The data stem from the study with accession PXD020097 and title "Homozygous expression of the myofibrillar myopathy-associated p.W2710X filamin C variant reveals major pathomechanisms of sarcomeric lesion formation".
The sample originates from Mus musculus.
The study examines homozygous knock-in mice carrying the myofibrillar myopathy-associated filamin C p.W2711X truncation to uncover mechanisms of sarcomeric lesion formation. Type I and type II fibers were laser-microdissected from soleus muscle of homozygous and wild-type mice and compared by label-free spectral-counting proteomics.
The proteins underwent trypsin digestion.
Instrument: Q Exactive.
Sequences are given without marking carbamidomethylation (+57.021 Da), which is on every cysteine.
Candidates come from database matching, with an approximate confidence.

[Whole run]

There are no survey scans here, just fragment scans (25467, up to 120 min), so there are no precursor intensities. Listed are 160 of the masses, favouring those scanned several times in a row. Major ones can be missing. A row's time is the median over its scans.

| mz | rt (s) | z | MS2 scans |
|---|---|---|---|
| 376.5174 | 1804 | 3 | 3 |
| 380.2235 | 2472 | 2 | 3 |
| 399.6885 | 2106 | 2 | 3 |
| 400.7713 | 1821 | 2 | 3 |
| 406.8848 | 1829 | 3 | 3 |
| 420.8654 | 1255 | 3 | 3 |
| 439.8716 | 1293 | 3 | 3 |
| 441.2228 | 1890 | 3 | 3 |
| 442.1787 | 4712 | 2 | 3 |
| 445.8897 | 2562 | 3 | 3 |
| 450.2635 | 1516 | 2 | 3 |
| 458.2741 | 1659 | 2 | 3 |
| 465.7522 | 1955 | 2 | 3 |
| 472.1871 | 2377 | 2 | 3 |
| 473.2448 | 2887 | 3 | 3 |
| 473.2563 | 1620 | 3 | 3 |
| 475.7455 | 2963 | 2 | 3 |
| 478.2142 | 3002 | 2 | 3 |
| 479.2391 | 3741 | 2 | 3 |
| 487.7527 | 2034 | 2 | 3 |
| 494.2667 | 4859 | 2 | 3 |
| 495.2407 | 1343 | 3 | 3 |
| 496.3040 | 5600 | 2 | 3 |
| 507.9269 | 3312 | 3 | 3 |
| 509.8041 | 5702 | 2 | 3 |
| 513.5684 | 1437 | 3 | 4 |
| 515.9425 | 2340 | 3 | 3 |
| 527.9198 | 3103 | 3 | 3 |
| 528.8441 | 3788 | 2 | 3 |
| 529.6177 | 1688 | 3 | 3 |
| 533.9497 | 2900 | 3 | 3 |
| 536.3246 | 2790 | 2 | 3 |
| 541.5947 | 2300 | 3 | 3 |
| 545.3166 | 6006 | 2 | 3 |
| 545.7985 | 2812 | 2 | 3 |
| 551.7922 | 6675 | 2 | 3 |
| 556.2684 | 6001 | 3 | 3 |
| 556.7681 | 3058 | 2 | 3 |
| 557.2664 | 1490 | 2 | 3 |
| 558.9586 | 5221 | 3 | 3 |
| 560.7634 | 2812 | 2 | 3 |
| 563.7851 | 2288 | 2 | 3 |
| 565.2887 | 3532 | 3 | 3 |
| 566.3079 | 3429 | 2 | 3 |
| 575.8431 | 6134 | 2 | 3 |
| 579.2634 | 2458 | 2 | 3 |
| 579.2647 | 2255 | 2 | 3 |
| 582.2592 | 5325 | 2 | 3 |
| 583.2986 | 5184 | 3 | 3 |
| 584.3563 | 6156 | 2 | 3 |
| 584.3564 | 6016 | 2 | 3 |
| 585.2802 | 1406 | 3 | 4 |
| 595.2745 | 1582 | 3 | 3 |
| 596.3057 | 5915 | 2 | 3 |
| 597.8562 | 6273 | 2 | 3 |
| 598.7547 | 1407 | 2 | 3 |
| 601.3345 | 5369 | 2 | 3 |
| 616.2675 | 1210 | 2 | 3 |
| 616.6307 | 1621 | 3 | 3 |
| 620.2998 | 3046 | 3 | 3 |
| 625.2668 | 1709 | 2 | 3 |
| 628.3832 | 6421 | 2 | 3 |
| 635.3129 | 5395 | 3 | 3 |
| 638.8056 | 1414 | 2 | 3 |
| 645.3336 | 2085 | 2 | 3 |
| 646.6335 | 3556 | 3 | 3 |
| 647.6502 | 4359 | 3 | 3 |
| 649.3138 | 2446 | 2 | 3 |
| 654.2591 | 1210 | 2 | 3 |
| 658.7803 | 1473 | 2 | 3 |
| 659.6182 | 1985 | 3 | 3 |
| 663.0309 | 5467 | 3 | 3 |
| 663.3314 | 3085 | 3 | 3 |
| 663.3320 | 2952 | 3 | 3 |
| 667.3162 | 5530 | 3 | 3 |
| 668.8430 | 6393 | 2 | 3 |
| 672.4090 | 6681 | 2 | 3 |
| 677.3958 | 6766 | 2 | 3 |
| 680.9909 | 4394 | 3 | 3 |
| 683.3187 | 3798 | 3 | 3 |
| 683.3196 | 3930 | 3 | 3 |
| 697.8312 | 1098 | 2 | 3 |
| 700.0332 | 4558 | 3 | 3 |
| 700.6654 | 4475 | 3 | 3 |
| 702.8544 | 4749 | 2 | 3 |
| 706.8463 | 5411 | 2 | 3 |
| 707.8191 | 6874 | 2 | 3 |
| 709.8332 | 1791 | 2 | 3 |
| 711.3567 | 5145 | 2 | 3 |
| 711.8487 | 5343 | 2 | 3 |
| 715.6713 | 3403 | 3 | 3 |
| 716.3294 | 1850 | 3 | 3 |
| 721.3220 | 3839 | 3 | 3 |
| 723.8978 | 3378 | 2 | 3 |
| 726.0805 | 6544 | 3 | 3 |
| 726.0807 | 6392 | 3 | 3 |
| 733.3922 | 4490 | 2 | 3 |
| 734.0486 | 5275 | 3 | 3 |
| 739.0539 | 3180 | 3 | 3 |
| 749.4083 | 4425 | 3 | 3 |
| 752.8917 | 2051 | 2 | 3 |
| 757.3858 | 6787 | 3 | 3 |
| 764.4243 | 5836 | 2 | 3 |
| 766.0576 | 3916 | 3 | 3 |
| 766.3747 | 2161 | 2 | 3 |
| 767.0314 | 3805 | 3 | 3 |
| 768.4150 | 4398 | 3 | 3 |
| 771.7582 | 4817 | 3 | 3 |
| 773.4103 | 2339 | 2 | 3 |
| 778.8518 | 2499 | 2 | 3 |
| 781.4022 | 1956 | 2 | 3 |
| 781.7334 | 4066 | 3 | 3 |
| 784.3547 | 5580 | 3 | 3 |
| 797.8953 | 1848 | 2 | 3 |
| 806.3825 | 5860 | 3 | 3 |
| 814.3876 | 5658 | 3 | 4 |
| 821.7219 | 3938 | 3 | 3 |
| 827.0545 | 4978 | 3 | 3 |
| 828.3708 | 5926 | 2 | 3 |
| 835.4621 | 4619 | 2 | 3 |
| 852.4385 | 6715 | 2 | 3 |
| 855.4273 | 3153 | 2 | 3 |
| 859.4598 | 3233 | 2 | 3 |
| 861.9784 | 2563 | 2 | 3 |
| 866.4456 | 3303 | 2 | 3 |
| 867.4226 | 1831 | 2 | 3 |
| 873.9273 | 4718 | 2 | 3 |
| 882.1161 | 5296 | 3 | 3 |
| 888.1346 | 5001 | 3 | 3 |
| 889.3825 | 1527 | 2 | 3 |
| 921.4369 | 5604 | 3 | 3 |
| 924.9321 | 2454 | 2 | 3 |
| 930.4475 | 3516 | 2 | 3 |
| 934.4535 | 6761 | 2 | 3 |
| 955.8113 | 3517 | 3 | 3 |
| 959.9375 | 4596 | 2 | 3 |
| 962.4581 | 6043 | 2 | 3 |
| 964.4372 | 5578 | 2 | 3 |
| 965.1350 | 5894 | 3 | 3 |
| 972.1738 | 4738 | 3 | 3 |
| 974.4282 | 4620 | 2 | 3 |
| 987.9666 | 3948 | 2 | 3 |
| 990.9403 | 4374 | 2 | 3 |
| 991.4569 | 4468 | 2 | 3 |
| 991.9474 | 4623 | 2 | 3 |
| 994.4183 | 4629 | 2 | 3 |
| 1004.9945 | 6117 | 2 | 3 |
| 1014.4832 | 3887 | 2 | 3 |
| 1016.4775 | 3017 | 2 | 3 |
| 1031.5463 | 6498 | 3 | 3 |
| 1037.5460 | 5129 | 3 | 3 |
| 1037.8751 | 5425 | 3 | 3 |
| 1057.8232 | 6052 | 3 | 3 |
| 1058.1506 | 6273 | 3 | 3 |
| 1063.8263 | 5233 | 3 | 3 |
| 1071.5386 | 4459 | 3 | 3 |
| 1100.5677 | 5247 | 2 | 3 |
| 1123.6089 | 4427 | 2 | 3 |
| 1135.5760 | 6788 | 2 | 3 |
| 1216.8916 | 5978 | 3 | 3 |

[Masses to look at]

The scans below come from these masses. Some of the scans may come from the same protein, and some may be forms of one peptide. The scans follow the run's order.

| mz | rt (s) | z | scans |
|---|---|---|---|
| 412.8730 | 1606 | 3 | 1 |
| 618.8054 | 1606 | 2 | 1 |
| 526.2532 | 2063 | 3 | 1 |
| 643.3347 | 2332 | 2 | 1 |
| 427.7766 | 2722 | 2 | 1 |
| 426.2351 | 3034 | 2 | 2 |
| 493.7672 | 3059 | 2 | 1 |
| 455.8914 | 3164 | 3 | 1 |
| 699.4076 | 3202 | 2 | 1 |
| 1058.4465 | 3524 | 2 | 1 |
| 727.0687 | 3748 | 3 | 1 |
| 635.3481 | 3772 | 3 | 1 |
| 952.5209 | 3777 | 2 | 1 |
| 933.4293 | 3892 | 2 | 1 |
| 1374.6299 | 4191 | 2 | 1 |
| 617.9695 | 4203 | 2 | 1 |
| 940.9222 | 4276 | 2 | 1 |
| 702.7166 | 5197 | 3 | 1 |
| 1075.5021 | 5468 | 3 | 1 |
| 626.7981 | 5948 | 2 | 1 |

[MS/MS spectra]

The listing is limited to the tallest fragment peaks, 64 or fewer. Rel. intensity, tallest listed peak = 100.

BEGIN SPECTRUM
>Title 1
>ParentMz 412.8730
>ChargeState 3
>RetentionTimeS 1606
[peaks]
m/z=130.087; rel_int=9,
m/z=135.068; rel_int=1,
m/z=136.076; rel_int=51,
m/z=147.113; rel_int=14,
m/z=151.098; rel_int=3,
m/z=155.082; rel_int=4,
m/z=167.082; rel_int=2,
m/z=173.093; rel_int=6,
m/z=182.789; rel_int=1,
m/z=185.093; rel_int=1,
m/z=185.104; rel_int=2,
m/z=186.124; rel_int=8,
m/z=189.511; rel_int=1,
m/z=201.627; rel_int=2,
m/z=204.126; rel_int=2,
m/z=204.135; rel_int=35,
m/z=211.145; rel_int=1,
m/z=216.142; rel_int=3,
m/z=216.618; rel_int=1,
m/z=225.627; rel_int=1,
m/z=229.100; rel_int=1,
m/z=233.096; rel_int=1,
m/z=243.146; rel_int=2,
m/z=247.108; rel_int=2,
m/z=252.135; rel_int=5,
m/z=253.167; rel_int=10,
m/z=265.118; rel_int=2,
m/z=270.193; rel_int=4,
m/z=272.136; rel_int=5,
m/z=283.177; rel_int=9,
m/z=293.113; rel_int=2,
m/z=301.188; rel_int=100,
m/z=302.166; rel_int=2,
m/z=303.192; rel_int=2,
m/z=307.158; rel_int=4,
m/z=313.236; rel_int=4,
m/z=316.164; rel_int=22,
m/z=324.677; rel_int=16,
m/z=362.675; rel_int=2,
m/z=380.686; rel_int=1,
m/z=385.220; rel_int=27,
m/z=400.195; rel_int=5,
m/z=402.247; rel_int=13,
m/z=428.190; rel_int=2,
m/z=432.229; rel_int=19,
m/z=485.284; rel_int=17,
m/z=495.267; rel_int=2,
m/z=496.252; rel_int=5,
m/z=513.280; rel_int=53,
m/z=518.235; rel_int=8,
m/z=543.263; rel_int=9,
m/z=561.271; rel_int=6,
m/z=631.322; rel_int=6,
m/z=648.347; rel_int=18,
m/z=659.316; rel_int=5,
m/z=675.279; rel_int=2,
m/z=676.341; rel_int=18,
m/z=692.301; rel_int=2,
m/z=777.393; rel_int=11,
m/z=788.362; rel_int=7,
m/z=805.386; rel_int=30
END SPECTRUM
Fragment annotation: 130.087 = y1-NH3; 136.076 = imm Y; 147.113 = y1; 151.098 = y3²⁺; 155.082 = internal-PG; 186.124 = y2-H2O; 204.135 = y2; 216.618 = y4²⁺; 229.100 = internal-MP; 253.167 = b2-NH3; 265.118 = internal-YE-CO; 270.193 = b2; 272.136 = y5-H2O²⁺; 283.177 = y3-H2O; 293.113 = internal-YE; 301.188 = y3; 362.675 = y6²⁺; 385.220 = b3; 400.195 = internal-RDQ; 432.229 = y4; 485.284 = a4; 495.267 = b4-H2O; 496.252 = b4-NH3; 513.280 = b4; 543.263 = y5-H2O; 561.271 = y5; 648.347 = a5; 659.316 = b5-NH3; 676.341 = b5; 777.393 = a6; 788.362 = b6-NH3; 805.386 = b6
Best hit: IRDQYEMPGK - firm, 99%
Source protein: Titin (Ttn, A2ASS6)

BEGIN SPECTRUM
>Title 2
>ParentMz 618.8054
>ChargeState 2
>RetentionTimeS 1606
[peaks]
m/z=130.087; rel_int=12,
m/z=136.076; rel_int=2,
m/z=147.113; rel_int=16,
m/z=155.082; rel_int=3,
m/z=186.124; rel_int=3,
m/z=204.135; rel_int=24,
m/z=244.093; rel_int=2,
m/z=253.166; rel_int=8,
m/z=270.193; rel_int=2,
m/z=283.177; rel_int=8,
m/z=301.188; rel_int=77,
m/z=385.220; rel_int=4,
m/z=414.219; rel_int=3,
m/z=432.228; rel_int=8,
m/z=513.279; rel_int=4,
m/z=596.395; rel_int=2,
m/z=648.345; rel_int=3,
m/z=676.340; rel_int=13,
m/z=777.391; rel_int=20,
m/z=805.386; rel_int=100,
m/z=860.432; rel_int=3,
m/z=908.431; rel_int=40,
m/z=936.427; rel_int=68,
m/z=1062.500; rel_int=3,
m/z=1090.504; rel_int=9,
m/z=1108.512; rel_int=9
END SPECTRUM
Same neutral mass as scan 1, in a different charge state and at about the same time. The peaks in common include that scan's b3, b4, b5, b6, y1, y2, y3 and y4.
Fragment annotation: 130.087 = y1-NH3; 136.076 = imm Y; 147.113 = y1; 155.082 = internal-PG; 186.124 = y2-H2O; 204.135 = y2; 244.093 = internal-DQ; 253.166 = b2-NH3; 270.193 = b2; 283.177 = y3-H2O; 301.188 = y3; 385.220 = b3; 414.219 = y4-H2O; 432.228 = y4; 513.279 = b4; 648.345 = a5; 676.340 = b5; 777.391 = a6; 805.386 = b6; 908.431 = a7; 936.427 = b7; 1062.500 = a9; 1090.504 = b9
Best hit: IRDQYEMPGK - firm, 99%
Source protein: Titin (Ttn, A2ASS6)

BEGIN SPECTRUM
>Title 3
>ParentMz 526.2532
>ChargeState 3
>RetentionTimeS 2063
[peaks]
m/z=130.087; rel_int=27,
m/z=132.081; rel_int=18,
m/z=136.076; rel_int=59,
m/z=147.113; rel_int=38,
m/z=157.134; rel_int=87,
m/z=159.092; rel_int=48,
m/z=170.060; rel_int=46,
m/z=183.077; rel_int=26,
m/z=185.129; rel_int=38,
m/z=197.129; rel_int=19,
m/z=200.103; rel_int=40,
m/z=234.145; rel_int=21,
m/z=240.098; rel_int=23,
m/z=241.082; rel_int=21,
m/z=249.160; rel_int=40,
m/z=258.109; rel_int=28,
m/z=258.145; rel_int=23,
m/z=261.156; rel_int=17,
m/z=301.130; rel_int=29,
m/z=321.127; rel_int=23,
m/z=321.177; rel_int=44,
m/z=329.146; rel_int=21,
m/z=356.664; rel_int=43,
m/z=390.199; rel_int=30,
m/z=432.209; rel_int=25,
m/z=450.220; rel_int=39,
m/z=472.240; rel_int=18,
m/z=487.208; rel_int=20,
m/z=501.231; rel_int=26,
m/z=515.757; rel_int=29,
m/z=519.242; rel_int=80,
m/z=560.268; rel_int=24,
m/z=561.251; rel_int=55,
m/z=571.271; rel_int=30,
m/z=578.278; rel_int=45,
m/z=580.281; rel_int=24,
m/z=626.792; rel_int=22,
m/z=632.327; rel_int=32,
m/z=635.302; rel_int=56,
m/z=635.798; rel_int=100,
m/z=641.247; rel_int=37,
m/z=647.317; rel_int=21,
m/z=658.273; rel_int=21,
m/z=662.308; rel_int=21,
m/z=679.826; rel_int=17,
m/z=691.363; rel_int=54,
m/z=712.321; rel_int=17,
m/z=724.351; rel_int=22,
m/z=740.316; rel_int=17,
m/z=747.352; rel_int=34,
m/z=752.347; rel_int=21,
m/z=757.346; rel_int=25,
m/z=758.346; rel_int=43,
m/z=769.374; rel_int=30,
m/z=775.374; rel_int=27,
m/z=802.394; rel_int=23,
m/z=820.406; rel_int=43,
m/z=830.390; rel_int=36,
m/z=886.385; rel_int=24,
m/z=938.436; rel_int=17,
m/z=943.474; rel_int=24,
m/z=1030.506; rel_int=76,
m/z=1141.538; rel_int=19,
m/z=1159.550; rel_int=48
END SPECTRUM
Fragment annotation: 130.087 = y1-NH3; 136.076 = imm Y; 147.113 = y1; 159.092 = imm W; 234.145 = y2; 301.130 = b4²⁺; 321.127 = b5-NH3²⁺; 321.177 = y3; 432.209 = y4-H2O; 450.220 = y4; 487.208 = b3; 560.268 = y5-H2O; 561.251 = y5-NH3; 578.278 = y5; 641.247 = b5-NH3; 658.273 = b5; 691.363 = y6; 740.316 = b6-NH3; 757.346 = b6; 802.394 = y7-H2O; 820.406 = y7; 886.385 = b7
Best hit: WYHNGVELQESSK - firm, 99%
Source protein: Titin (Ttn, A2ASS6)

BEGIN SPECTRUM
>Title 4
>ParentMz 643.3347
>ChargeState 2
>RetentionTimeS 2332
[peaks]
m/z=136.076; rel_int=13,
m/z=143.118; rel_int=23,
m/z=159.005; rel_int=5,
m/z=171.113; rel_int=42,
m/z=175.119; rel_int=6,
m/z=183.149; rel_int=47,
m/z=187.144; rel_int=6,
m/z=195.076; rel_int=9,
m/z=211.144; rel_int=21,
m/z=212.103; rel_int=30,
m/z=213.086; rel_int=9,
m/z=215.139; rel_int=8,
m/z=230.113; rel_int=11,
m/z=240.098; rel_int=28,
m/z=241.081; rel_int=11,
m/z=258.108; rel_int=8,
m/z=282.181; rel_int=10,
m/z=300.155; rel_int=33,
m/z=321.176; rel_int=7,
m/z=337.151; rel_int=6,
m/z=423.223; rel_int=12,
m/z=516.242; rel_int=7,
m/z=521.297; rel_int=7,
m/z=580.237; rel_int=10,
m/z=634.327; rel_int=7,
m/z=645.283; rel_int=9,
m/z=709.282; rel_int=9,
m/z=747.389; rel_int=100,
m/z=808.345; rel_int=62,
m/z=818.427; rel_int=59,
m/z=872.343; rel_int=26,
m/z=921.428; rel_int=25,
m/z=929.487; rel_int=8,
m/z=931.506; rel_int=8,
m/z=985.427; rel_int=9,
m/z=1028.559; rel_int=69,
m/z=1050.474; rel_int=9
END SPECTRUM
Fragment annotation: 183.149 = internal-PI-CO; 211.144 = internal-PI; 230.113 = a2; 240.098 = b2-H2O; 241.081 = b2-NH3; 258.108 = b2; 282.181 = internal-PIA; 321.176 = y3; 337.151 = b3-H2O; 521.297 = y5; 634.327 = p-H2O²⁺; 747.389 = y7; 818.427 = y8; 931.506 = y9; 1028.559 = y10
Best hit: QEPIAPESISSK - firm, 99%
Source protein: Titin (Ttn, A2ASS6)

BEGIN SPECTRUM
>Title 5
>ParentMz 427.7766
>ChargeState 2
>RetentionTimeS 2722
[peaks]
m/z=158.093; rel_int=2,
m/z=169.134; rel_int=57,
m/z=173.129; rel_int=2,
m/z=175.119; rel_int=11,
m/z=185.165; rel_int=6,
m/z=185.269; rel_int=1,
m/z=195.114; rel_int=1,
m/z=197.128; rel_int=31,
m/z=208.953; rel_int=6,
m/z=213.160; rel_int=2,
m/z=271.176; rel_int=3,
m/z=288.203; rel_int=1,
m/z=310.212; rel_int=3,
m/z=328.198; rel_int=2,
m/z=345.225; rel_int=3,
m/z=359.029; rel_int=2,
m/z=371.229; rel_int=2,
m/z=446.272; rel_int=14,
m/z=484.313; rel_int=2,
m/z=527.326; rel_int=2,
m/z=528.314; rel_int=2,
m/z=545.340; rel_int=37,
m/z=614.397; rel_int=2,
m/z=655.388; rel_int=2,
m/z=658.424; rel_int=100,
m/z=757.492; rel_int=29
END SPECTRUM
Fragment annotation: 158.093 = y1-NH3; 169.134 = a2; 175.119 = y1; 185.165 = internal-VI-CO; 197.128 = b2; 213.160 = internal-VI; 271.176 = y2-NH3; 288.203 = y2; 310.212 = b3; 328.198 = y3-NH3; 345.225 = y3; 371.229 = internal-IVTG; 446.272 = y4; 527.326 = y5-H2O; 528.314 = y5-NH3; 545.340 = y5; 658.424 = y6; 757.492 = y7
Best hit: PVIVTGLR - firm, 99%
Source protein: Titin (Ttn, A2ASS6) (or a close relative)

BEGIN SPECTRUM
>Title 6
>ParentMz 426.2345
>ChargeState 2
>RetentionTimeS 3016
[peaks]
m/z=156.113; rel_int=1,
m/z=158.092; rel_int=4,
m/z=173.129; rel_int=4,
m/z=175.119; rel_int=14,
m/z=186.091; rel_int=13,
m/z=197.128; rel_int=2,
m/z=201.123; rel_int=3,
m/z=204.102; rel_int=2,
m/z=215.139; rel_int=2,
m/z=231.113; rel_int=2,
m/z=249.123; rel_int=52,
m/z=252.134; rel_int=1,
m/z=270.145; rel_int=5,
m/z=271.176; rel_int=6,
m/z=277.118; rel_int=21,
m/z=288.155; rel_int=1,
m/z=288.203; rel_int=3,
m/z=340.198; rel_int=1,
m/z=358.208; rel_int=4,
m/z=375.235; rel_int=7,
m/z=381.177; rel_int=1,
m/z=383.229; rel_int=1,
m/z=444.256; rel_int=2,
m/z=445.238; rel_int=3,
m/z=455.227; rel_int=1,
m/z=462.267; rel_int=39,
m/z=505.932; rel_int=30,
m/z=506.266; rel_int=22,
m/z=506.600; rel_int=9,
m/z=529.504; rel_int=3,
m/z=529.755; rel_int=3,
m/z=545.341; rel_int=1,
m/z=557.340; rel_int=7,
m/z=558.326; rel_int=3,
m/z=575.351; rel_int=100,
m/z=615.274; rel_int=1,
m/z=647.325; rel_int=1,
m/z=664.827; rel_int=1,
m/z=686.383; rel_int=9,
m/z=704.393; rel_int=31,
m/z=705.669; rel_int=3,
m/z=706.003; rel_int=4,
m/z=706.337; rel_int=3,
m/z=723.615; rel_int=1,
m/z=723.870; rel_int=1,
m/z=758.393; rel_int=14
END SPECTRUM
Fragment annotation: 158.092 = y1-NH3; 173.129 = internal-LS-CO; 175.119 = y1; 201.123 = internal-LS; 249.123 = a2; 270.145 = internal-LSS-H2O; 271.176 = y2-NH3; 277.118 = b2; 288.155 = internal-LSS; 288.203 = y2; 358.208 = y3-NH3; 375.235 = y3; 444.256 = y4-H2O; 445.238 = y4-NH3; 462.267 = y4; 557.340 = y5-H2O; 558.326 = y5-NH3; 575.351 = y5; 686.383 = y6-H2O; 704.393 = y6
Best hit: FELSSLR - firm, 99%
Source protein: Titin (Ttn, A2ASS6)

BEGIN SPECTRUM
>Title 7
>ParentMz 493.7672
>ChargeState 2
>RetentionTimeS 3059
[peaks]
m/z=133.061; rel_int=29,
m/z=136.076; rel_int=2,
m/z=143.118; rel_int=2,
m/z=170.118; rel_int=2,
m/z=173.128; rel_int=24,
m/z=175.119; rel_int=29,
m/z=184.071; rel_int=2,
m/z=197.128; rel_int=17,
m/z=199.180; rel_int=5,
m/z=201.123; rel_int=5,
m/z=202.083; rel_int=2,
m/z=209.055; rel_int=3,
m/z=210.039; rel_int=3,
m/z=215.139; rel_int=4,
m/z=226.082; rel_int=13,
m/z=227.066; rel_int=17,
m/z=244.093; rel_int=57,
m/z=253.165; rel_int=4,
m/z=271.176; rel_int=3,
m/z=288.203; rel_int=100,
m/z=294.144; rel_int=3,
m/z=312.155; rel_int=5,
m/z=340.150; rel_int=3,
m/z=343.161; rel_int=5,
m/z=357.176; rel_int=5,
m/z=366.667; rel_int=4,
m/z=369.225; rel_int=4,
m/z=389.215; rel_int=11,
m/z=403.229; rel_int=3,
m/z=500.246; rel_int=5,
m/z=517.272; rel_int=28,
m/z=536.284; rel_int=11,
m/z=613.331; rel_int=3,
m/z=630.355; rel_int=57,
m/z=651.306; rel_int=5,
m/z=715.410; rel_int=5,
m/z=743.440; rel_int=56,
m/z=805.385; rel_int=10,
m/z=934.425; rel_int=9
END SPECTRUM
Fragment annotation: 175.119 = y1; 226.082 = b2-H2O; 227.066 = b2-NH3; 244.093 = b2; 271.176 = y2-NH3; 288.203 = y2; 340.150 = b3-NH3; 343.161 = internal-LND; 357.176 = b3; 403.229 = y3; 500.246 = y4-NH3; 517.272 = y4; 613.331 = y5-NH3; 630.355 = y5; 743.440 = y6
Best hit: DQLLNDIR - firm, 99%
Source protein: Leiomodin-3 (Lmod3, E9QA62)

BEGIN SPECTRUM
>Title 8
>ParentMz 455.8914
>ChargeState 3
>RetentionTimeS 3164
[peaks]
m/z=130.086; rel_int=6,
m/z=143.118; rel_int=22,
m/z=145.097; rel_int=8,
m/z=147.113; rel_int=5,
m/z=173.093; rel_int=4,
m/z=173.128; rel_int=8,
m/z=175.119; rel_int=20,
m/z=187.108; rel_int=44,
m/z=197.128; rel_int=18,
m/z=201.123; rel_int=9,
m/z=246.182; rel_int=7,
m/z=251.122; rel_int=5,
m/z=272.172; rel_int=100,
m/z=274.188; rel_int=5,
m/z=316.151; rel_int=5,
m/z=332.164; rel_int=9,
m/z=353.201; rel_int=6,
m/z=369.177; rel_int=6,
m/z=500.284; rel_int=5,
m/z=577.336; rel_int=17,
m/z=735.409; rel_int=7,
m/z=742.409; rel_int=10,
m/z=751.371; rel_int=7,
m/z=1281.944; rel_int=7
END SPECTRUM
Fragment annotation: none
Best hit: not identified

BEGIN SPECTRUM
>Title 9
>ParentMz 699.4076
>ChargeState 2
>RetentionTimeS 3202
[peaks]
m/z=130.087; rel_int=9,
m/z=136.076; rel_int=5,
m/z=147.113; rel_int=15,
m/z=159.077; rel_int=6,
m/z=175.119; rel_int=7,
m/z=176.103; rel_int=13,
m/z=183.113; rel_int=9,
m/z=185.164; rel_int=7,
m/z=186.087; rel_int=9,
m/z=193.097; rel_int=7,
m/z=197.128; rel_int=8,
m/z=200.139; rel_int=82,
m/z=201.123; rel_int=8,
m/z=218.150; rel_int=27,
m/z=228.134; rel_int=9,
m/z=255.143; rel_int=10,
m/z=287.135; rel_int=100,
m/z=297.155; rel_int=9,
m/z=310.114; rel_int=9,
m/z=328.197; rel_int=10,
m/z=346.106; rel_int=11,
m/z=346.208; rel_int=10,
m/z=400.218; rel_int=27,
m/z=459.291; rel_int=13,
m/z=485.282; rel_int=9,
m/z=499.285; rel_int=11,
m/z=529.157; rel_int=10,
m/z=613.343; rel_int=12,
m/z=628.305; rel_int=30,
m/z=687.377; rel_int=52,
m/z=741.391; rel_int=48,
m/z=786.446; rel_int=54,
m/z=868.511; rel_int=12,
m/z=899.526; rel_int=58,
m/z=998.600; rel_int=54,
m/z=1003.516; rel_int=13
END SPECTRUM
Fragment annotation: 130.087 = y1-NH3; 147.113 = y1; 159.077 = b2; 186.087 = internal-GQ; 200.139 = y2-H2O; 201.123 = y2-NH3; 218.150 = y2; 228.134 = internal-NI; 287.135 = b3; 328.197 = y3-H2O; 346.208 = y3; 400.218 = b4; 459.291 = y4; 499.285 = b5; 687.377 = y6; 786.446 = y7; 899.526 = y8; 998.600 = y9
Best hit: TGQIVLVNNIQAK - firm, 99%
Source protein: Dehydrogenase/reductase SDR family member 7C (Dhrs7c, Q8CHS7)

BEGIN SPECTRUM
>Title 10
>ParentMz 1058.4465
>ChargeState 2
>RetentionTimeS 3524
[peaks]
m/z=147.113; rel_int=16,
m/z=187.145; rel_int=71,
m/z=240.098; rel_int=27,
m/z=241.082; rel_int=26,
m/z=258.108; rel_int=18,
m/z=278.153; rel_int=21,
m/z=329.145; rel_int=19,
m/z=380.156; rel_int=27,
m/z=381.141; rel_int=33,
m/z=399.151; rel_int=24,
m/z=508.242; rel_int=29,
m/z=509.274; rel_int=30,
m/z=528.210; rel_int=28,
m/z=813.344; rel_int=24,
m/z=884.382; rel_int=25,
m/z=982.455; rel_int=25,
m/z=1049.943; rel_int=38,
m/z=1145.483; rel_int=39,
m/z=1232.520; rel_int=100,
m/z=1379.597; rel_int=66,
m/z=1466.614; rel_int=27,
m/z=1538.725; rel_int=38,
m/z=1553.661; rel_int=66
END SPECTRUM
Fragment annotation: 147.113 = y1; 240.098 = b2-H2O; 241.082 = b2-NH3; 258.108 = b2; 278.153 = y2; 329.145 = b3; 399.151 = b4-NH3; 508.242 = y4; 813.344 = y7; 884.382 = b8; 1049.943 = p-NH3²⁺; 1145.483 = b11; 1232.520 = b12; 1379.597 = y13; 1466.614 = y14; 1553.661 = y15
Best hit: QEASFSSFSSSSASSMTEMK - firm, 99%
Source protein: Titin (Ttn, A2ASS6)

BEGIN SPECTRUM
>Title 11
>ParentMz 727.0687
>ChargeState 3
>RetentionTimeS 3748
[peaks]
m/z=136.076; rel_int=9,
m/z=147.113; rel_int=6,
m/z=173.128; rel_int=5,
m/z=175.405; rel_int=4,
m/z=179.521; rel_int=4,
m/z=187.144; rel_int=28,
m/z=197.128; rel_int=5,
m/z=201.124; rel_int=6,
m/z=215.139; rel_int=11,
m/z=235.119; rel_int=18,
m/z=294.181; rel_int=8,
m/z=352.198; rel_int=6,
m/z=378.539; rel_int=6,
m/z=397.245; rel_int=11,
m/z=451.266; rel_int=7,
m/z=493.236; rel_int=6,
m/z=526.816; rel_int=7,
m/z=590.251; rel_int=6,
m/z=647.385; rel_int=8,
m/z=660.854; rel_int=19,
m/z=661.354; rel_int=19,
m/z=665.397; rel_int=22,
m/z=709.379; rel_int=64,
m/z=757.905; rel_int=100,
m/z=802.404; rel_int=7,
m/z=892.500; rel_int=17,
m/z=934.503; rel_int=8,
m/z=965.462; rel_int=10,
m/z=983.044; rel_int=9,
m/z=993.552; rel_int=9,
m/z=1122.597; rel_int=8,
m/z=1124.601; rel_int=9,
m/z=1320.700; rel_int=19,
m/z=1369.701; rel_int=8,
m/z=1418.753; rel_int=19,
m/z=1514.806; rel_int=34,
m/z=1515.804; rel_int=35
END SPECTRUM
Fragment annotation: 147.113 = y1; 173.128 = internal-TV-CO; 187.144 = a2; 197.128 = b2-H2O; 201.124 = internal-TV; 215.139 = b2; 235.119 = internal-HP; 294.181 = y2; 352.198 = internal-TLH; 397.245 = b4-H2O; 451.266 = internal-VTLH; 647.385 = b6-H2O; 660.854 = y11²⁺; 661.354 = y5-NH3; 665.397 = b6; 709.379 = y12²⁺; 757.905 = y13²⁺; 892.500 = y7; 934.503 = b17-H2O²⁺; 983.044 = y17²⁺; 993.552 = y8; 1122.597 = y9; 1320.700 = y11; 1514.806 = y13; 1515.804 = y13 isotope
Best hit: LTVTLHPPPTETTLRPMFK - firm, 99%
Source protein: Titin (Ttn, A2ASS6)

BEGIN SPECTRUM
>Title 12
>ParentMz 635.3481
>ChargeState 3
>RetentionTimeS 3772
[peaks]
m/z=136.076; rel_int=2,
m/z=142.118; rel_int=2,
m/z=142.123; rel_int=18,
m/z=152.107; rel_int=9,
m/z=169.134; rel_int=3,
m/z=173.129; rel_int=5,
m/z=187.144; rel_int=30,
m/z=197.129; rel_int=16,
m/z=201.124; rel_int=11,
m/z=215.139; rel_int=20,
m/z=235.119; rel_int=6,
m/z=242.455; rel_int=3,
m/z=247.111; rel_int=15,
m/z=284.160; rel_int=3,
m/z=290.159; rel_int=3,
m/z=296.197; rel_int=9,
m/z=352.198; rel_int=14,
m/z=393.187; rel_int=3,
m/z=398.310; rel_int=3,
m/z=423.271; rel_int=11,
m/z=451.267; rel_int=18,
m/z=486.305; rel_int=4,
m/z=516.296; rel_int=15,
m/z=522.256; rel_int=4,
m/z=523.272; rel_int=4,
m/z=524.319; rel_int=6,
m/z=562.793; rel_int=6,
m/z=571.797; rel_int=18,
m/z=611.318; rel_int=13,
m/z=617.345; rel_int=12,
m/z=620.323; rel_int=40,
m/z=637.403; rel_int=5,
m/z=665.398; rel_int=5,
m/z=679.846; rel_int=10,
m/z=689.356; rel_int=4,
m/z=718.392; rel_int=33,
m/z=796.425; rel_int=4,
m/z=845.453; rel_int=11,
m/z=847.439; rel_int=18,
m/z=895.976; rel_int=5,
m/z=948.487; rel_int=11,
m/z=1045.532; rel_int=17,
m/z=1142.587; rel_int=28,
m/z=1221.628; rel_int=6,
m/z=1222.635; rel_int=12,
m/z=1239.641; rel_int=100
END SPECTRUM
Against scan 11, this peptide measures about 275.16 Da lighter. The peaks in common include scan 11's b2 and b6. Shifted by that mass, divided by the ion's charge: that scan's y7 to 617.345 (y5 here), y8 to 718.392 (y6 here), y9 to 847.439 (y7 here), y11 to 1045.532 (y9 here), y11²⁺ to 523.272 (y9²⁺ here).
Fragment annotation: 173.129 = internal-TV-CO; 187.144 = a2; 197.129 = b2-H2O; 201.124 = internal-TV; 215.139 = b2; 235.119 = internal-HP; 247.111 = y2; 296.197 = b3-H2O; 352.198 = internal-TLH; 451.267 = internal-VTLH; 516.296 = y4; 522.256 = internal-PPPTE; 523.272 = y9²⁺; 562.793 = y10-H2O²⁺; 571.797 = y10²⁺; 611.318 = y11-H2O²⁺; 617.345 = y5; 620.323 = y11²⁺; 637.403 = a6; 665.398 = b6; 679.846 = y12-H2O²⁺; 718.392 = y6; 845.453 = y15²⁺; 847.439 = y7; 895.976 = y16²⁺; 948.487 = y8; 1045.532 = y9; 1142.587 = y10; 1221.628 = y11-H2O; 1239.641 = y11
Best hit: LTVTLHPPPTETTLRPM - firm, 99%
Source protein: Titin (Ttn, A2ASS6)

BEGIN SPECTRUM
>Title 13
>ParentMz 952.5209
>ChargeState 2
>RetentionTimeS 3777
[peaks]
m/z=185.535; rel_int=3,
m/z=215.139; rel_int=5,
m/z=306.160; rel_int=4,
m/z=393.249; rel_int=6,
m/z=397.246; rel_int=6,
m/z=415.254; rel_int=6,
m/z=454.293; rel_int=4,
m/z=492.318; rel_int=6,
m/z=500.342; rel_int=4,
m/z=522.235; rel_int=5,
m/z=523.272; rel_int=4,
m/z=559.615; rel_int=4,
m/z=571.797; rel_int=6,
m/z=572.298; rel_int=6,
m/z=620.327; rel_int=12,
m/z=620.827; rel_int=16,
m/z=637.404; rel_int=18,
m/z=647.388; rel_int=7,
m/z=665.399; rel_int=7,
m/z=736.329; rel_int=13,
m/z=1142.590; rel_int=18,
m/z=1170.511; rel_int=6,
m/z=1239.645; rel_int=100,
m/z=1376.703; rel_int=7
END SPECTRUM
The same neutral mass as scan 12, at another charge and at about the same time. Shared peaks include scan 12's b2, b6, y9²⁺, y10, y10²⁺, y11 and y11²⁺.
Fragment annotation: 215.139 = b2; 397.246 = b4-H2O; 415.254 = b4; 523.272 = y9²⁺; 571.797 = y10²⁺; 572.298 = y10²⁺ isotope; 620.327 = y11²⁺; 620.827 = y11²⁺ isotope; 637.404 = a6; 647.388 = b6-H2O; 665.399 = b6; 1142.590 = y10; 1239.645 = y11; 1376.703 = y12
Best hit: LTVTLHPPPTETTLRPM - good, 90%
Source protein: Titin (Ttn, A2ASS6)

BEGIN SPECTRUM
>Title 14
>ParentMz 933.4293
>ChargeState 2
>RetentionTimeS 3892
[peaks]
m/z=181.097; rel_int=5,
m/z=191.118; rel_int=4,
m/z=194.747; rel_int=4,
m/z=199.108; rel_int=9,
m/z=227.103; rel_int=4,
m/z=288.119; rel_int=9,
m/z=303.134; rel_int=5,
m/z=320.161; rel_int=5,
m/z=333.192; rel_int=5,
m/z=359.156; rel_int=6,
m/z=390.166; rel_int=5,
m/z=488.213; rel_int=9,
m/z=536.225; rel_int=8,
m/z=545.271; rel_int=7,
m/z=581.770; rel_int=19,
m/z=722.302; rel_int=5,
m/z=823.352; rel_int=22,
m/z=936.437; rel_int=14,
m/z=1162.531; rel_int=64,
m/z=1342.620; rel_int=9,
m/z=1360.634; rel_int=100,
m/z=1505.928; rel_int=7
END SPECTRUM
Fragment annotation: 181.097 = internal-PT-H2O; 191.118 = a2; 199.108 = internal-PT; 227.103 = internal-EP; 288.119 = internal-TGE; 320.161 = b3; 488.213 = b5-H2O; 536.225 = y5; 581.770 = y10²⁺; 722.302 = y6; 823.352 = y7; 936.437 = y8; 1162.531 = y10; 1342.620 = y12-H2O; 1360.634 = y12
Best hit: AFTGEPTPEITWSCGGR - good, 90%
Source protein: Titin (Ttn, A2ASS6)

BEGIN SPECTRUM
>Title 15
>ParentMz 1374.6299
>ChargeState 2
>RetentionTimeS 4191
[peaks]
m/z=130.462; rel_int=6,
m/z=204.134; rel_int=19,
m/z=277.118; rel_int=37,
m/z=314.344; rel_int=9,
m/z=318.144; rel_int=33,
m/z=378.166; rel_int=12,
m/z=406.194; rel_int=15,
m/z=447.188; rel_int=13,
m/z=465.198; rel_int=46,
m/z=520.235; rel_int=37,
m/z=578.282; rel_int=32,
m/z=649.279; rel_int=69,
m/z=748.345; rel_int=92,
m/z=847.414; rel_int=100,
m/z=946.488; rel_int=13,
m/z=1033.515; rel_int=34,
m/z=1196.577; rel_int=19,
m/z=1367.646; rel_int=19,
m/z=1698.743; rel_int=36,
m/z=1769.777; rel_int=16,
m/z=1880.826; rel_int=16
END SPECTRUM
Fragment annotation: 204.134 = y2; 277.118 = internal-FE; 318.144 = b3-H2O; 378.166 = internal-TFE; 406.194 = y4; 447.188 = b4-H2O; 465.198 = b4; 520.235 = y5; 578.282 = b5; 649.279 = y6; 748.345 = y7; 847.414 = y8; 946.488 = y9; 1033.515 = y10; 1196.577 = y11; 1367.646 = y13; 1698.743 = y16; 1769.777 = y17; 1880.826 = y18-NH3
Best hit: STFEISSVQASDEGNYSVVVENSDGK - firm, 99%
Source protein: Titin (Ttn, A2ASS6)

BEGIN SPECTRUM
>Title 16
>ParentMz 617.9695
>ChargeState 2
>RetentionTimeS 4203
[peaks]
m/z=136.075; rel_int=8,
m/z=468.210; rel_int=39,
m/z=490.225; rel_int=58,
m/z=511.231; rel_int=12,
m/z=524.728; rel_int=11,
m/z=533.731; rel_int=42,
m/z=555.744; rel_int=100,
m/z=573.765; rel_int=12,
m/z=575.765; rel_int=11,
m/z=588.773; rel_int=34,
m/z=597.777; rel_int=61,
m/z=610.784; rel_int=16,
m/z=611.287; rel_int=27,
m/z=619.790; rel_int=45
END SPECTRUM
Fragment annotation: none
Best hit: no confident match

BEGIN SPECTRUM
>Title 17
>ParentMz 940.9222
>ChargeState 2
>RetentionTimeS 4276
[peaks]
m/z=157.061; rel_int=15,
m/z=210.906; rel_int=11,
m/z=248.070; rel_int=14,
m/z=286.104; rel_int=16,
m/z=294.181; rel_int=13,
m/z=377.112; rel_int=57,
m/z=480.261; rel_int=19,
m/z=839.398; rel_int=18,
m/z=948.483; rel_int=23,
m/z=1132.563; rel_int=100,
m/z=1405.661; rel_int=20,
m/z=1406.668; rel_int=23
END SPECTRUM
Fragment annotation: 248.070 = b2; 294.181 = y2; 377.112 = b3; 480.261 = y3; 948.483 = y7; 1132.563 = y9; 1405.661 = y12; 1406.668 = y12 isotope
Best hit: SCEVSGEPSPEIEWFK - good, 90%
Source protein: Titin (Ttn, A2ASS6)

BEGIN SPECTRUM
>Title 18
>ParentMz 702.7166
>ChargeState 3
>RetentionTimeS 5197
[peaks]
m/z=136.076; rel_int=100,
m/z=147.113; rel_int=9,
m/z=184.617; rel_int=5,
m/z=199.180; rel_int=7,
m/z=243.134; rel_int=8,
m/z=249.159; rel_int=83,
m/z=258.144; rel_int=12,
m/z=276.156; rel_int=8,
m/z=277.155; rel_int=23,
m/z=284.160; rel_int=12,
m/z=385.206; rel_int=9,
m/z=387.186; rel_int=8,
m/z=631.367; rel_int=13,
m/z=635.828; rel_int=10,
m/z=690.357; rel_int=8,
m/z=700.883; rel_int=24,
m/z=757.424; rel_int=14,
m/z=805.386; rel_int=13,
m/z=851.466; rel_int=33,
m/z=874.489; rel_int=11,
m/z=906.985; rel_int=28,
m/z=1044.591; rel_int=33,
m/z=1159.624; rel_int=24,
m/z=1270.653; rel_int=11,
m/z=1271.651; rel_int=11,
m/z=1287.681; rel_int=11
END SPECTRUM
Fragment annotation: 136.076 = imm Y; 147.113 = y1; 243.134 = internal-LE; 249.159 = a2; 258.144 = y2-H2O; 276.156 = y2; 277.155 = b2; 387.186 = y3-H2O; 631.367 = y5; 635.828 = y11-NH3²⁺; 700.883 = y12²⁺; 757.424 = y13²⁺; 874.489 = y7; 906.985 = b16-H2O²⁺; 1044.591 = y9; 1159.624 = y10; 1270.653 = y11-NH3; 1271.651 = y11-NH3 isotope; 1287.681 = y11
Best hit: LYQSTLLQDGLKDLLEEK - firm, 99%
Source protein: Kelch-like protein 41 (Klhl41, A2AUC9)

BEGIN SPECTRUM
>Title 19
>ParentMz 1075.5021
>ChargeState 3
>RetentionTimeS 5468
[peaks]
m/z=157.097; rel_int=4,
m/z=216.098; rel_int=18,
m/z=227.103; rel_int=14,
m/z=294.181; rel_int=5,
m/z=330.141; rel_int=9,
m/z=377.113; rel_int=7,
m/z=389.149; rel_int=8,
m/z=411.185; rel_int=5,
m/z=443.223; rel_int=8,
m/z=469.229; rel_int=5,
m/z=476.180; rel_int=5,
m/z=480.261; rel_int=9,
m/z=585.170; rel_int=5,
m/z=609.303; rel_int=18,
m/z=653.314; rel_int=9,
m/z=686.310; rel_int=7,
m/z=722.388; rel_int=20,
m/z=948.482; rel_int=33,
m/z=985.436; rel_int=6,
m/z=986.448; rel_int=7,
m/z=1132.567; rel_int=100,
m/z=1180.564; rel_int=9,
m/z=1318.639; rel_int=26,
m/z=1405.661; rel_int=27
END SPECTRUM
Compared with scan 17, this peptide measures about 1343.65 Da heavier. Shared peaks include that scan's y2, y3, y7, y9 and y12.
Fragment annotation: 216.098 = b2; 227.103 = internal-EP; 294.181 = y2; 330.141 = b3; 377.113 = internal-SCE; 389.149 = internal-CEV; 411.185 = internal-EPSP; 443.223 = b4; 469.229 = internal-PEIE; 476.180 = internal-SCEV; 480.261 = y3; 609.303 = y4; 653.314 = internal-PSPEIE; 686.310 = b6; 722.388 = y5; 948.482 = y7; 985.436 = b9; 986.448 = b9 isotope; 1132.567 = y9; 1180.564 = b11-NH3; 1318.639 = y11; 1405.661 = y12
Best hit: SQNINEGQNVLFSCEVSGEPSPEIEWFK - good, 90%
Source protein: Titin (Ttn, A2ASS6)

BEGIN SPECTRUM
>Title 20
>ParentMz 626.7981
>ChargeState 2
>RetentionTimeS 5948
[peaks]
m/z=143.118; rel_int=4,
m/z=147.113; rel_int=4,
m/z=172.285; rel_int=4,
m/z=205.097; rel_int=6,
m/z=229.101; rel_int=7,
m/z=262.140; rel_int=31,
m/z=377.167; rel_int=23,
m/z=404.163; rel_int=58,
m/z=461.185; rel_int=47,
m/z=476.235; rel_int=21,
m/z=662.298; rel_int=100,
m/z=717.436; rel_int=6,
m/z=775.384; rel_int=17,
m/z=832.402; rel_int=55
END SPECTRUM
Fragment annotation: 147.113 = y1; 205.097 = internal-FG; 262.140 = y2; 377.167 = y3; 476.235 = y4; 662.298 = y6; 775.384 = y7; 832.402 = y8
Best hit: CLFGLGEVDDK - firm, 99%
Source protein: Kelch-like protein 41 (Klhl41, A2AUC9)

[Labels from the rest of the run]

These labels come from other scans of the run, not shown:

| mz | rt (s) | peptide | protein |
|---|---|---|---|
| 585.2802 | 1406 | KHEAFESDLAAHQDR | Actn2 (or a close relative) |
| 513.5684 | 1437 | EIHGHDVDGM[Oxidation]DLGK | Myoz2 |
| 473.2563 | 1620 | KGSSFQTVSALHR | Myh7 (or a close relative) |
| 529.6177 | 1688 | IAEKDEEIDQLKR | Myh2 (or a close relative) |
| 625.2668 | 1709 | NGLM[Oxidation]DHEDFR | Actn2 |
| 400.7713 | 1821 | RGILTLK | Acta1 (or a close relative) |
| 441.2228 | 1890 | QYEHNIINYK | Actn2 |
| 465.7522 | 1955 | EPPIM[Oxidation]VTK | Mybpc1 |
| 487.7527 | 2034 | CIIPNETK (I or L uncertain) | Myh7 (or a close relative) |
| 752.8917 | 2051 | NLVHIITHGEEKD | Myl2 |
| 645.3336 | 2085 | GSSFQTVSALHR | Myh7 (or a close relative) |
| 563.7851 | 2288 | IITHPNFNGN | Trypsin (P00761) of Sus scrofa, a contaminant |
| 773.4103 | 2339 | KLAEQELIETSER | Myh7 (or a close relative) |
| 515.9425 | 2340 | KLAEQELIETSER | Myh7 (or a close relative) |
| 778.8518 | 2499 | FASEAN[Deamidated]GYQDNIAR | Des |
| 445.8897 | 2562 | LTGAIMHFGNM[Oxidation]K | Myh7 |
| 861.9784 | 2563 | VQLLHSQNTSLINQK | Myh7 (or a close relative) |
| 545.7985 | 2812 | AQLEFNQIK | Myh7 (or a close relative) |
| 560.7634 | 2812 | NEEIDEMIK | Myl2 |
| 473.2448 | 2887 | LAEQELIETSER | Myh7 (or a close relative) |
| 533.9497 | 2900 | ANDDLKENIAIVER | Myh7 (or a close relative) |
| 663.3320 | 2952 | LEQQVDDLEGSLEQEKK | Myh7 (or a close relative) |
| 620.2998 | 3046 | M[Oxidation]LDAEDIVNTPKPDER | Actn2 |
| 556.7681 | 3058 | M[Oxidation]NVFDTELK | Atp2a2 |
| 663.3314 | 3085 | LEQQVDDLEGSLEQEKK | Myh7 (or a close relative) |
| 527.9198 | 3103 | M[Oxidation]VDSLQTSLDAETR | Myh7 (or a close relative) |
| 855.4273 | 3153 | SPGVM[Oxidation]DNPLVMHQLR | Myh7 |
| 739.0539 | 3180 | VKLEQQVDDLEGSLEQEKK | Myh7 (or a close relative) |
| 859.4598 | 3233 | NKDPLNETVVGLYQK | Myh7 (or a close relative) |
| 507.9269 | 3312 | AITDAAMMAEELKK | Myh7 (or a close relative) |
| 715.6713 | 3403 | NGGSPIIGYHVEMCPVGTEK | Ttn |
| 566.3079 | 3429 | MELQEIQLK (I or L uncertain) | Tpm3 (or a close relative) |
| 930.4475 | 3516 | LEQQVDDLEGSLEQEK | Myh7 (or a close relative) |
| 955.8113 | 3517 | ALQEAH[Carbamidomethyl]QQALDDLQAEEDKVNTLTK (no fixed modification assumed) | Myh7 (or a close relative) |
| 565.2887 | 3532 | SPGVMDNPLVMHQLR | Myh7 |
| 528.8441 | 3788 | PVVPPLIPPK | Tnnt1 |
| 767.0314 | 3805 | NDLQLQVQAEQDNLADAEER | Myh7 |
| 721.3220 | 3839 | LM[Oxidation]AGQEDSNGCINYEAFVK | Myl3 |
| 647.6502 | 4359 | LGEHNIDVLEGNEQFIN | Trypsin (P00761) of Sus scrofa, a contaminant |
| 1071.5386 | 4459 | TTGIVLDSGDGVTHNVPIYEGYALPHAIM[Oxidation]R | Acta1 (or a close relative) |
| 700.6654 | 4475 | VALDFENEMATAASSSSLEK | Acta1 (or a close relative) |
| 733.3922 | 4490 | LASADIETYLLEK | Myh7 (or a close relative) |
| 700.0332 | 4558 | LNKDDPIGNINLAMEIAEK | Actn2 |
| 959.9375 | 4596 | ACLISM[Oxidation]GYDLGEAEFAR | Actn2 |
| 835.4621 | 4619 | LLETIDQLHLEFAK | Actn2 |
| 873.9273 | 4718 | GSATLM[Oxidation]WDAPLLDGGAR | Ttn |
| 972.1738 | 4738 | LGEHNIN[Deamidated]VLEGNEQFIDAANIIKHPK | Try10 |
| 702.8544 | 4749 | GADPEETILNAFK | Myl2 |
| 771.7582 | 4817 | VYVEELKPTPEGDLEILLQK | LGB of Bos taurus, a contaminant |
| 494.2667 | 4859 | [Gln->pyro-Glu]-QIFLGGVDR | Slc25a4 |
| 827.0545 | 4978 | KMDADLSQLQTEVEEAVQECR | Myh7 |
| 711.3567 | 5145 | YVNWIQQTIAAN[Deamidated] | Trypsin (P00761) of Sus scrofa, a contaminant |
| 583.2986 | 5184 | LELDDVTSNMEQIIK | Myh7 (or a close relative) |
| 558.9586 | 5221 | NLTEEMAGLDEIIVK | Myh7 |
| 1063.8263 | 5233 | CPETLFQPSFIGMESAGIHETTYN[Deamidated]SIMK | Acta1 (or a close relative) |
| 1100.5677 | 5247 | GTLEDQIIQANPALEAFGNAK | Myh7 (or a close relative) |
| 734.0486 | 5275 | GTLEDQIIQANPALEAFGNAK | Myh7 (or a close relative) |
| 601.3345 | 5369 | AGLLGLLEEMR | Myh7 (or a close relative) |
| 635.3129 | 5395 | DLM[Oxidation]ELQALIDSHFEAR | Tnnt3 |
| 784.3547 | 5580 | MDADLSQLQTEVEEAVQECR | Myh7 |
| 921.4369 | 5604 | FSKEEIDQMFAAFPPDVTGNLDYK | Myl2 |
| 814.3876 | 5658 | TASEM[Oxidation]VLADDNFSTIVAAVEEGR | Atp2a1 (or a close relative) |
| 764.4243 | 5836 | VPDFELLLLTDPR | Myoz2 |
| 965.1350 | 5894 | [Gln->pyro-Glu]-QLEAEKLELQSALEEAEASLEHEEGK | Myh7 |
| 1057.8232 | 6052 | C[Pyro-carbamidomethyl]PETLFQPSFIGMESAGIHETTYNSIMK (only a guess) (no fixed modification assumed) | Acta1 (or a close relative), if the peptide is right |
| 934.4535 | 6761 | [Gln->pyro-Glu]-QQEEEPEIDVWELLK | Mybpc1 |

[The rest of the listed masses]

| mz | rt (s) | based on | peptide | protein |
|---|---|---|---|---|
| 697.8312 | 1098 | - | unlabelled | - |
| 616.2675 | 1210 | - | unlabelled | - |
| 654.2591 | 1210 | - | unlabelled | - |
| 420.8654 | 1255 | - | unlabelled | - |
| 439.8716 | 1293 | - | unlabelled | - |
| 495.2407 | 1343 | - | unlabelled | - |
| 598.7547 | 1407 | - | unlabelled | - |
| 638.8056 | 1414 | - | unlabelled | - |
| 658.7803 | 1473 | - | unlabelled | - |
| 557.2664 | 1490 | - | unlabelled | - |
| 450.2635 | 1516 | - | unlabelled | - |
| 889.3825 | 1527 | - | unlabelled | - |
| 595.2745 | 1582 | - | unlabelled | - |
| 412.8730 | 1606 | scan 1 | IRDQYEMPGK | Ttn |
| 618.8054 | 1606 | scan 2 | IRDQYEMPGK | Ttn |
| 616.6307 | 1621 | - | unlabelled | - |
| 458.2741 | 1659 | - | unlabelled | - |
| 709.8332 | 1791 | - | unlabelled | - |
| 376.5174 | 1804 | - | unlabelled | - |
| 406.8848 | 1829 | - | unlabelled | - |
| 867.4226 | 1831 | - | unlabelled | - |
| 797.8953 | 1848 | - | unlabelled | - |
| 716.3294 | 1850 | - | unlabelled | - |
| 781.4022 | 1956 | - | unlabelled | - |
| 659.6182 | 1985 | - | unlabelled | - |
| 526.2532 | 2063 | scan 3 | WYHNGVELQESSK | Ttn |
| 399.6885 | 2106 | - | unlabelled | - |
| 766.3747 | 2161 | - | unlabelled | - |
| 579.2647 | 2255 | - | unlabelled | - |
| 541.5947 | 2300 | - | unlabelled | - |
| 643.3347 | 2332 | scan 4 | QEPIAPESISSK | Ttn |
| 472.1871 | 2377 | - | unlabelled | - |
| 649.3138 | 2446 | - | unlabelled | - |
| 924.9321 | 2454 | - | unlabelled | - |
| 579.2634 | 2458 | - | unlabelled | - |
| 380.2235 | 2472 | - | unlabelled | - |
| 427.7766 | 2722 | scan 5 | PVIVTGLR | Ttn (or a close relative) |
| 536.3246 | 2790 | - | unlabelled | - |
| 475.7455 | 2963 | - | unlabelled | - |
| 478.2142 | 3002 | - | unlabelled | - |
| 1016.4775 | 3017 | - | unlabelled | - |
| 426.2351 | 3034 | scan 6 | FELSSLR | Ttn |
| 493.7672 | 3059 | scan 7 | DQLLNDIR | Lmod3 |
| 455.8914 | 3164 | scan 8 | unlabelled | - |
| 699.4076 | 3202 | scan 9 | TGQIVLVNNIQAK | Dhrs7c |
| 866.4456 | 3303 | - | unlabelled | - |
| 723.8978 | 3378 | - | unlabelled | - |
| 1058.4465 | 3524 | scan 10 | QEASFSSFSSSSASSMTEMK | Ttn |
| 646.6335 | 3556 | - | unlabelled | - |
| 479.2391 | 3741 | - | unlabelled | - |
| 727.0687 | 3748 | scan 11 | LTVTLHPPPTETTLRPMFK | Ttn |
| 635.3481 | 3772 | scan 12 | LTVTLHPPPTETTLRPM | Ttn |
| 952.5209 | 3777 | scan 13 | LTVTLHPPPTETTLRPM | Ttn |
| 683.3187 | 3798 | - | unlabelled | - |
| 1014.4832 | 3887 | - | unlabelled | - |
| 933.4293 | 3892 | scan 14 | AFTGEPTPEITWSCGGR | Ttn |
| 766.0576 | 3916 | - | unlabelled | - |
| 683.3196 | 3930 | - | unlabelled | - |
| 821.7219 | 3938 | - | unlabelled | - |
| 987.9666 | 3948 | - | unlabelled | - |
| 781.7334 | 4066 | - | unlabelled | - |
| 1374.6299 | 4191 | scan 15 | STFEISSVQASDEGNYSVVVENSDGK | Ttn |
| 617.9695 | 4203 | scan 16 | unlabelled | - |
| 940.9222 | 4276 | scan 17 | SCEVSGEPSPEIEWFK | Ttn |
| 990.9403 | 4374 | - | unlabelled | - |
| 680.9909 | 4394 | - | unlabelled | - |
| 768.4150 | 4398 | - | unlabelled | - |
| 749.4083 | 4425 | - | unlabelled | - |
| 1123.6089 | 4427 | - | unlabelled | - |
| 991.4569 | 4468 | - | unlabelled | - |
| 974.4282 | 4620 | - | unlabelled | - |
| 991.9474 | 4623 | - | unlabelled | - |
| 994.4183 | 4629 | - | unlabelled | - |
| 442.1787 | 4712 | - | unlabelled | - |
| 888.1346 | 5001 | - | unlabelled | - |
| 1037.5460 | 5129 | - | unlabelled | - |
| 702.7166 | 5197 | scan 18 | LYQSTLLQDGLKDLLEEK | Klhl41 |
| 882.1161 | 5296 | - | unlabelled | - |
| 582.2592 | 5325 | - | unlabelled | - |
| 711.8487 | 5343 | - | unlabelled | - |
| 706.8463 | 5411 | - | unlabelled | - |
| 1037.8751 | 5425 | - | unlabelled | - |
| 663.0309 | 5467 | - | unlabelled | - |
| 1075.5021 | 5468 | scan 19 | SQNINEGQNVLFSCEVSGEPSPEIEWFK | Ttn |
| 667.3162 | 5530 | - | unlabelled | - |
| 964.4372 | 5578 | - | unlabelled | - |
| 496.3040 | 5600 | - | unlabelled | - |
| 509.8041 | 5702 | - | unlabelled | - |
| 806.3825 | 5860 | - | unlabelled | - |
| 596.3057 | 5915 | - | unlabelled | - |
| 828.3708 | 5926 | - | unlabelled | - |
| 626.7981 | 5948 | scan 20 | CLFGLGEVDDK | Klhl41 |
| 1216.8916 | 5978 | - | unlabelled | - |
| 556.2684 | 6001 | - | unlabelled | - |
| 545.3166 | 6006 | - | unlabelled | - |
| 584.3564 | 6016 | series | probably an ethoxylated polymer, one of a series 44.026 Da apart in neutral mass | - |
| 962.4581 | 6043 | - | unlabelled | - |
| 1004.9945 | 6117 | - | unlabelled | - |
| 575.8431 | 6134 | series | probably an ethoxylated polymer, one of a series 44.026 Da apart in neutral mass | - |
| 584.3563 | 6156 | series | probably an ethoxylated polymer, one of a series 44.026 Da apart in neutral mass | - |
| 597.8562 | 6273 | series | probably an ethoxylated polymer, one of a series 44.026 Da apart in neutral mass | - |
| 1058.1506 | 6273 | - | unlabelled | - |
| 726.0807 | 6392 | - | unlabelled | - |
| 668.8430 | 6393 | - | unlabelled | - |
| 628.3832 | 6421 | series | probably an ethoxylated polymer, one of a series 44.026 Da apart in neutral mass | - |
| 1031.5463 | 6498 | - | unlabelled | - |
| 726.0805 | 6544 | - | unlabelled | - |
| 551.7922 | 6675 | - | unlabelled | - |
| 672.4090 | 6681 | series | probably an ethoxylated polymer, one of a series 44.026 Da apart in neutral mass | - |
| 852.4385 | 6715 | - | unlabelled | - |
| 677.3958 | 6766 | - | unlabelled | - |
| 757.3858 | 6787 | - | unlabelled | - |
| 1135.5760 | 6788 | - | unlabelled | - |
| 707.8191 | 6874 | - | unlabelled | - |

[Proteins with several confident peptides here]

- Scans 1, 2, 3, 4, 5, 6, 10, 11, 12, 13, 14, 15, 17 and 19: 12 peptides of Titin (Ttn, A2ASS6). These scans cover residues 33568-33586, 33794-33803, 33924-33930, 34196-34208, 34405-34430, 34629-34648, 34931-34958, 35049-35068 and 35140-35156 of its 35213 residues. 1 of the peptides could also come from a close relative.
- Scans 18 and 20: 2 peptides of Kelch-like protein 41 (Klhl41, A2AUC9). These scans cover residues 13-30 and 389-399 of its 606 residues.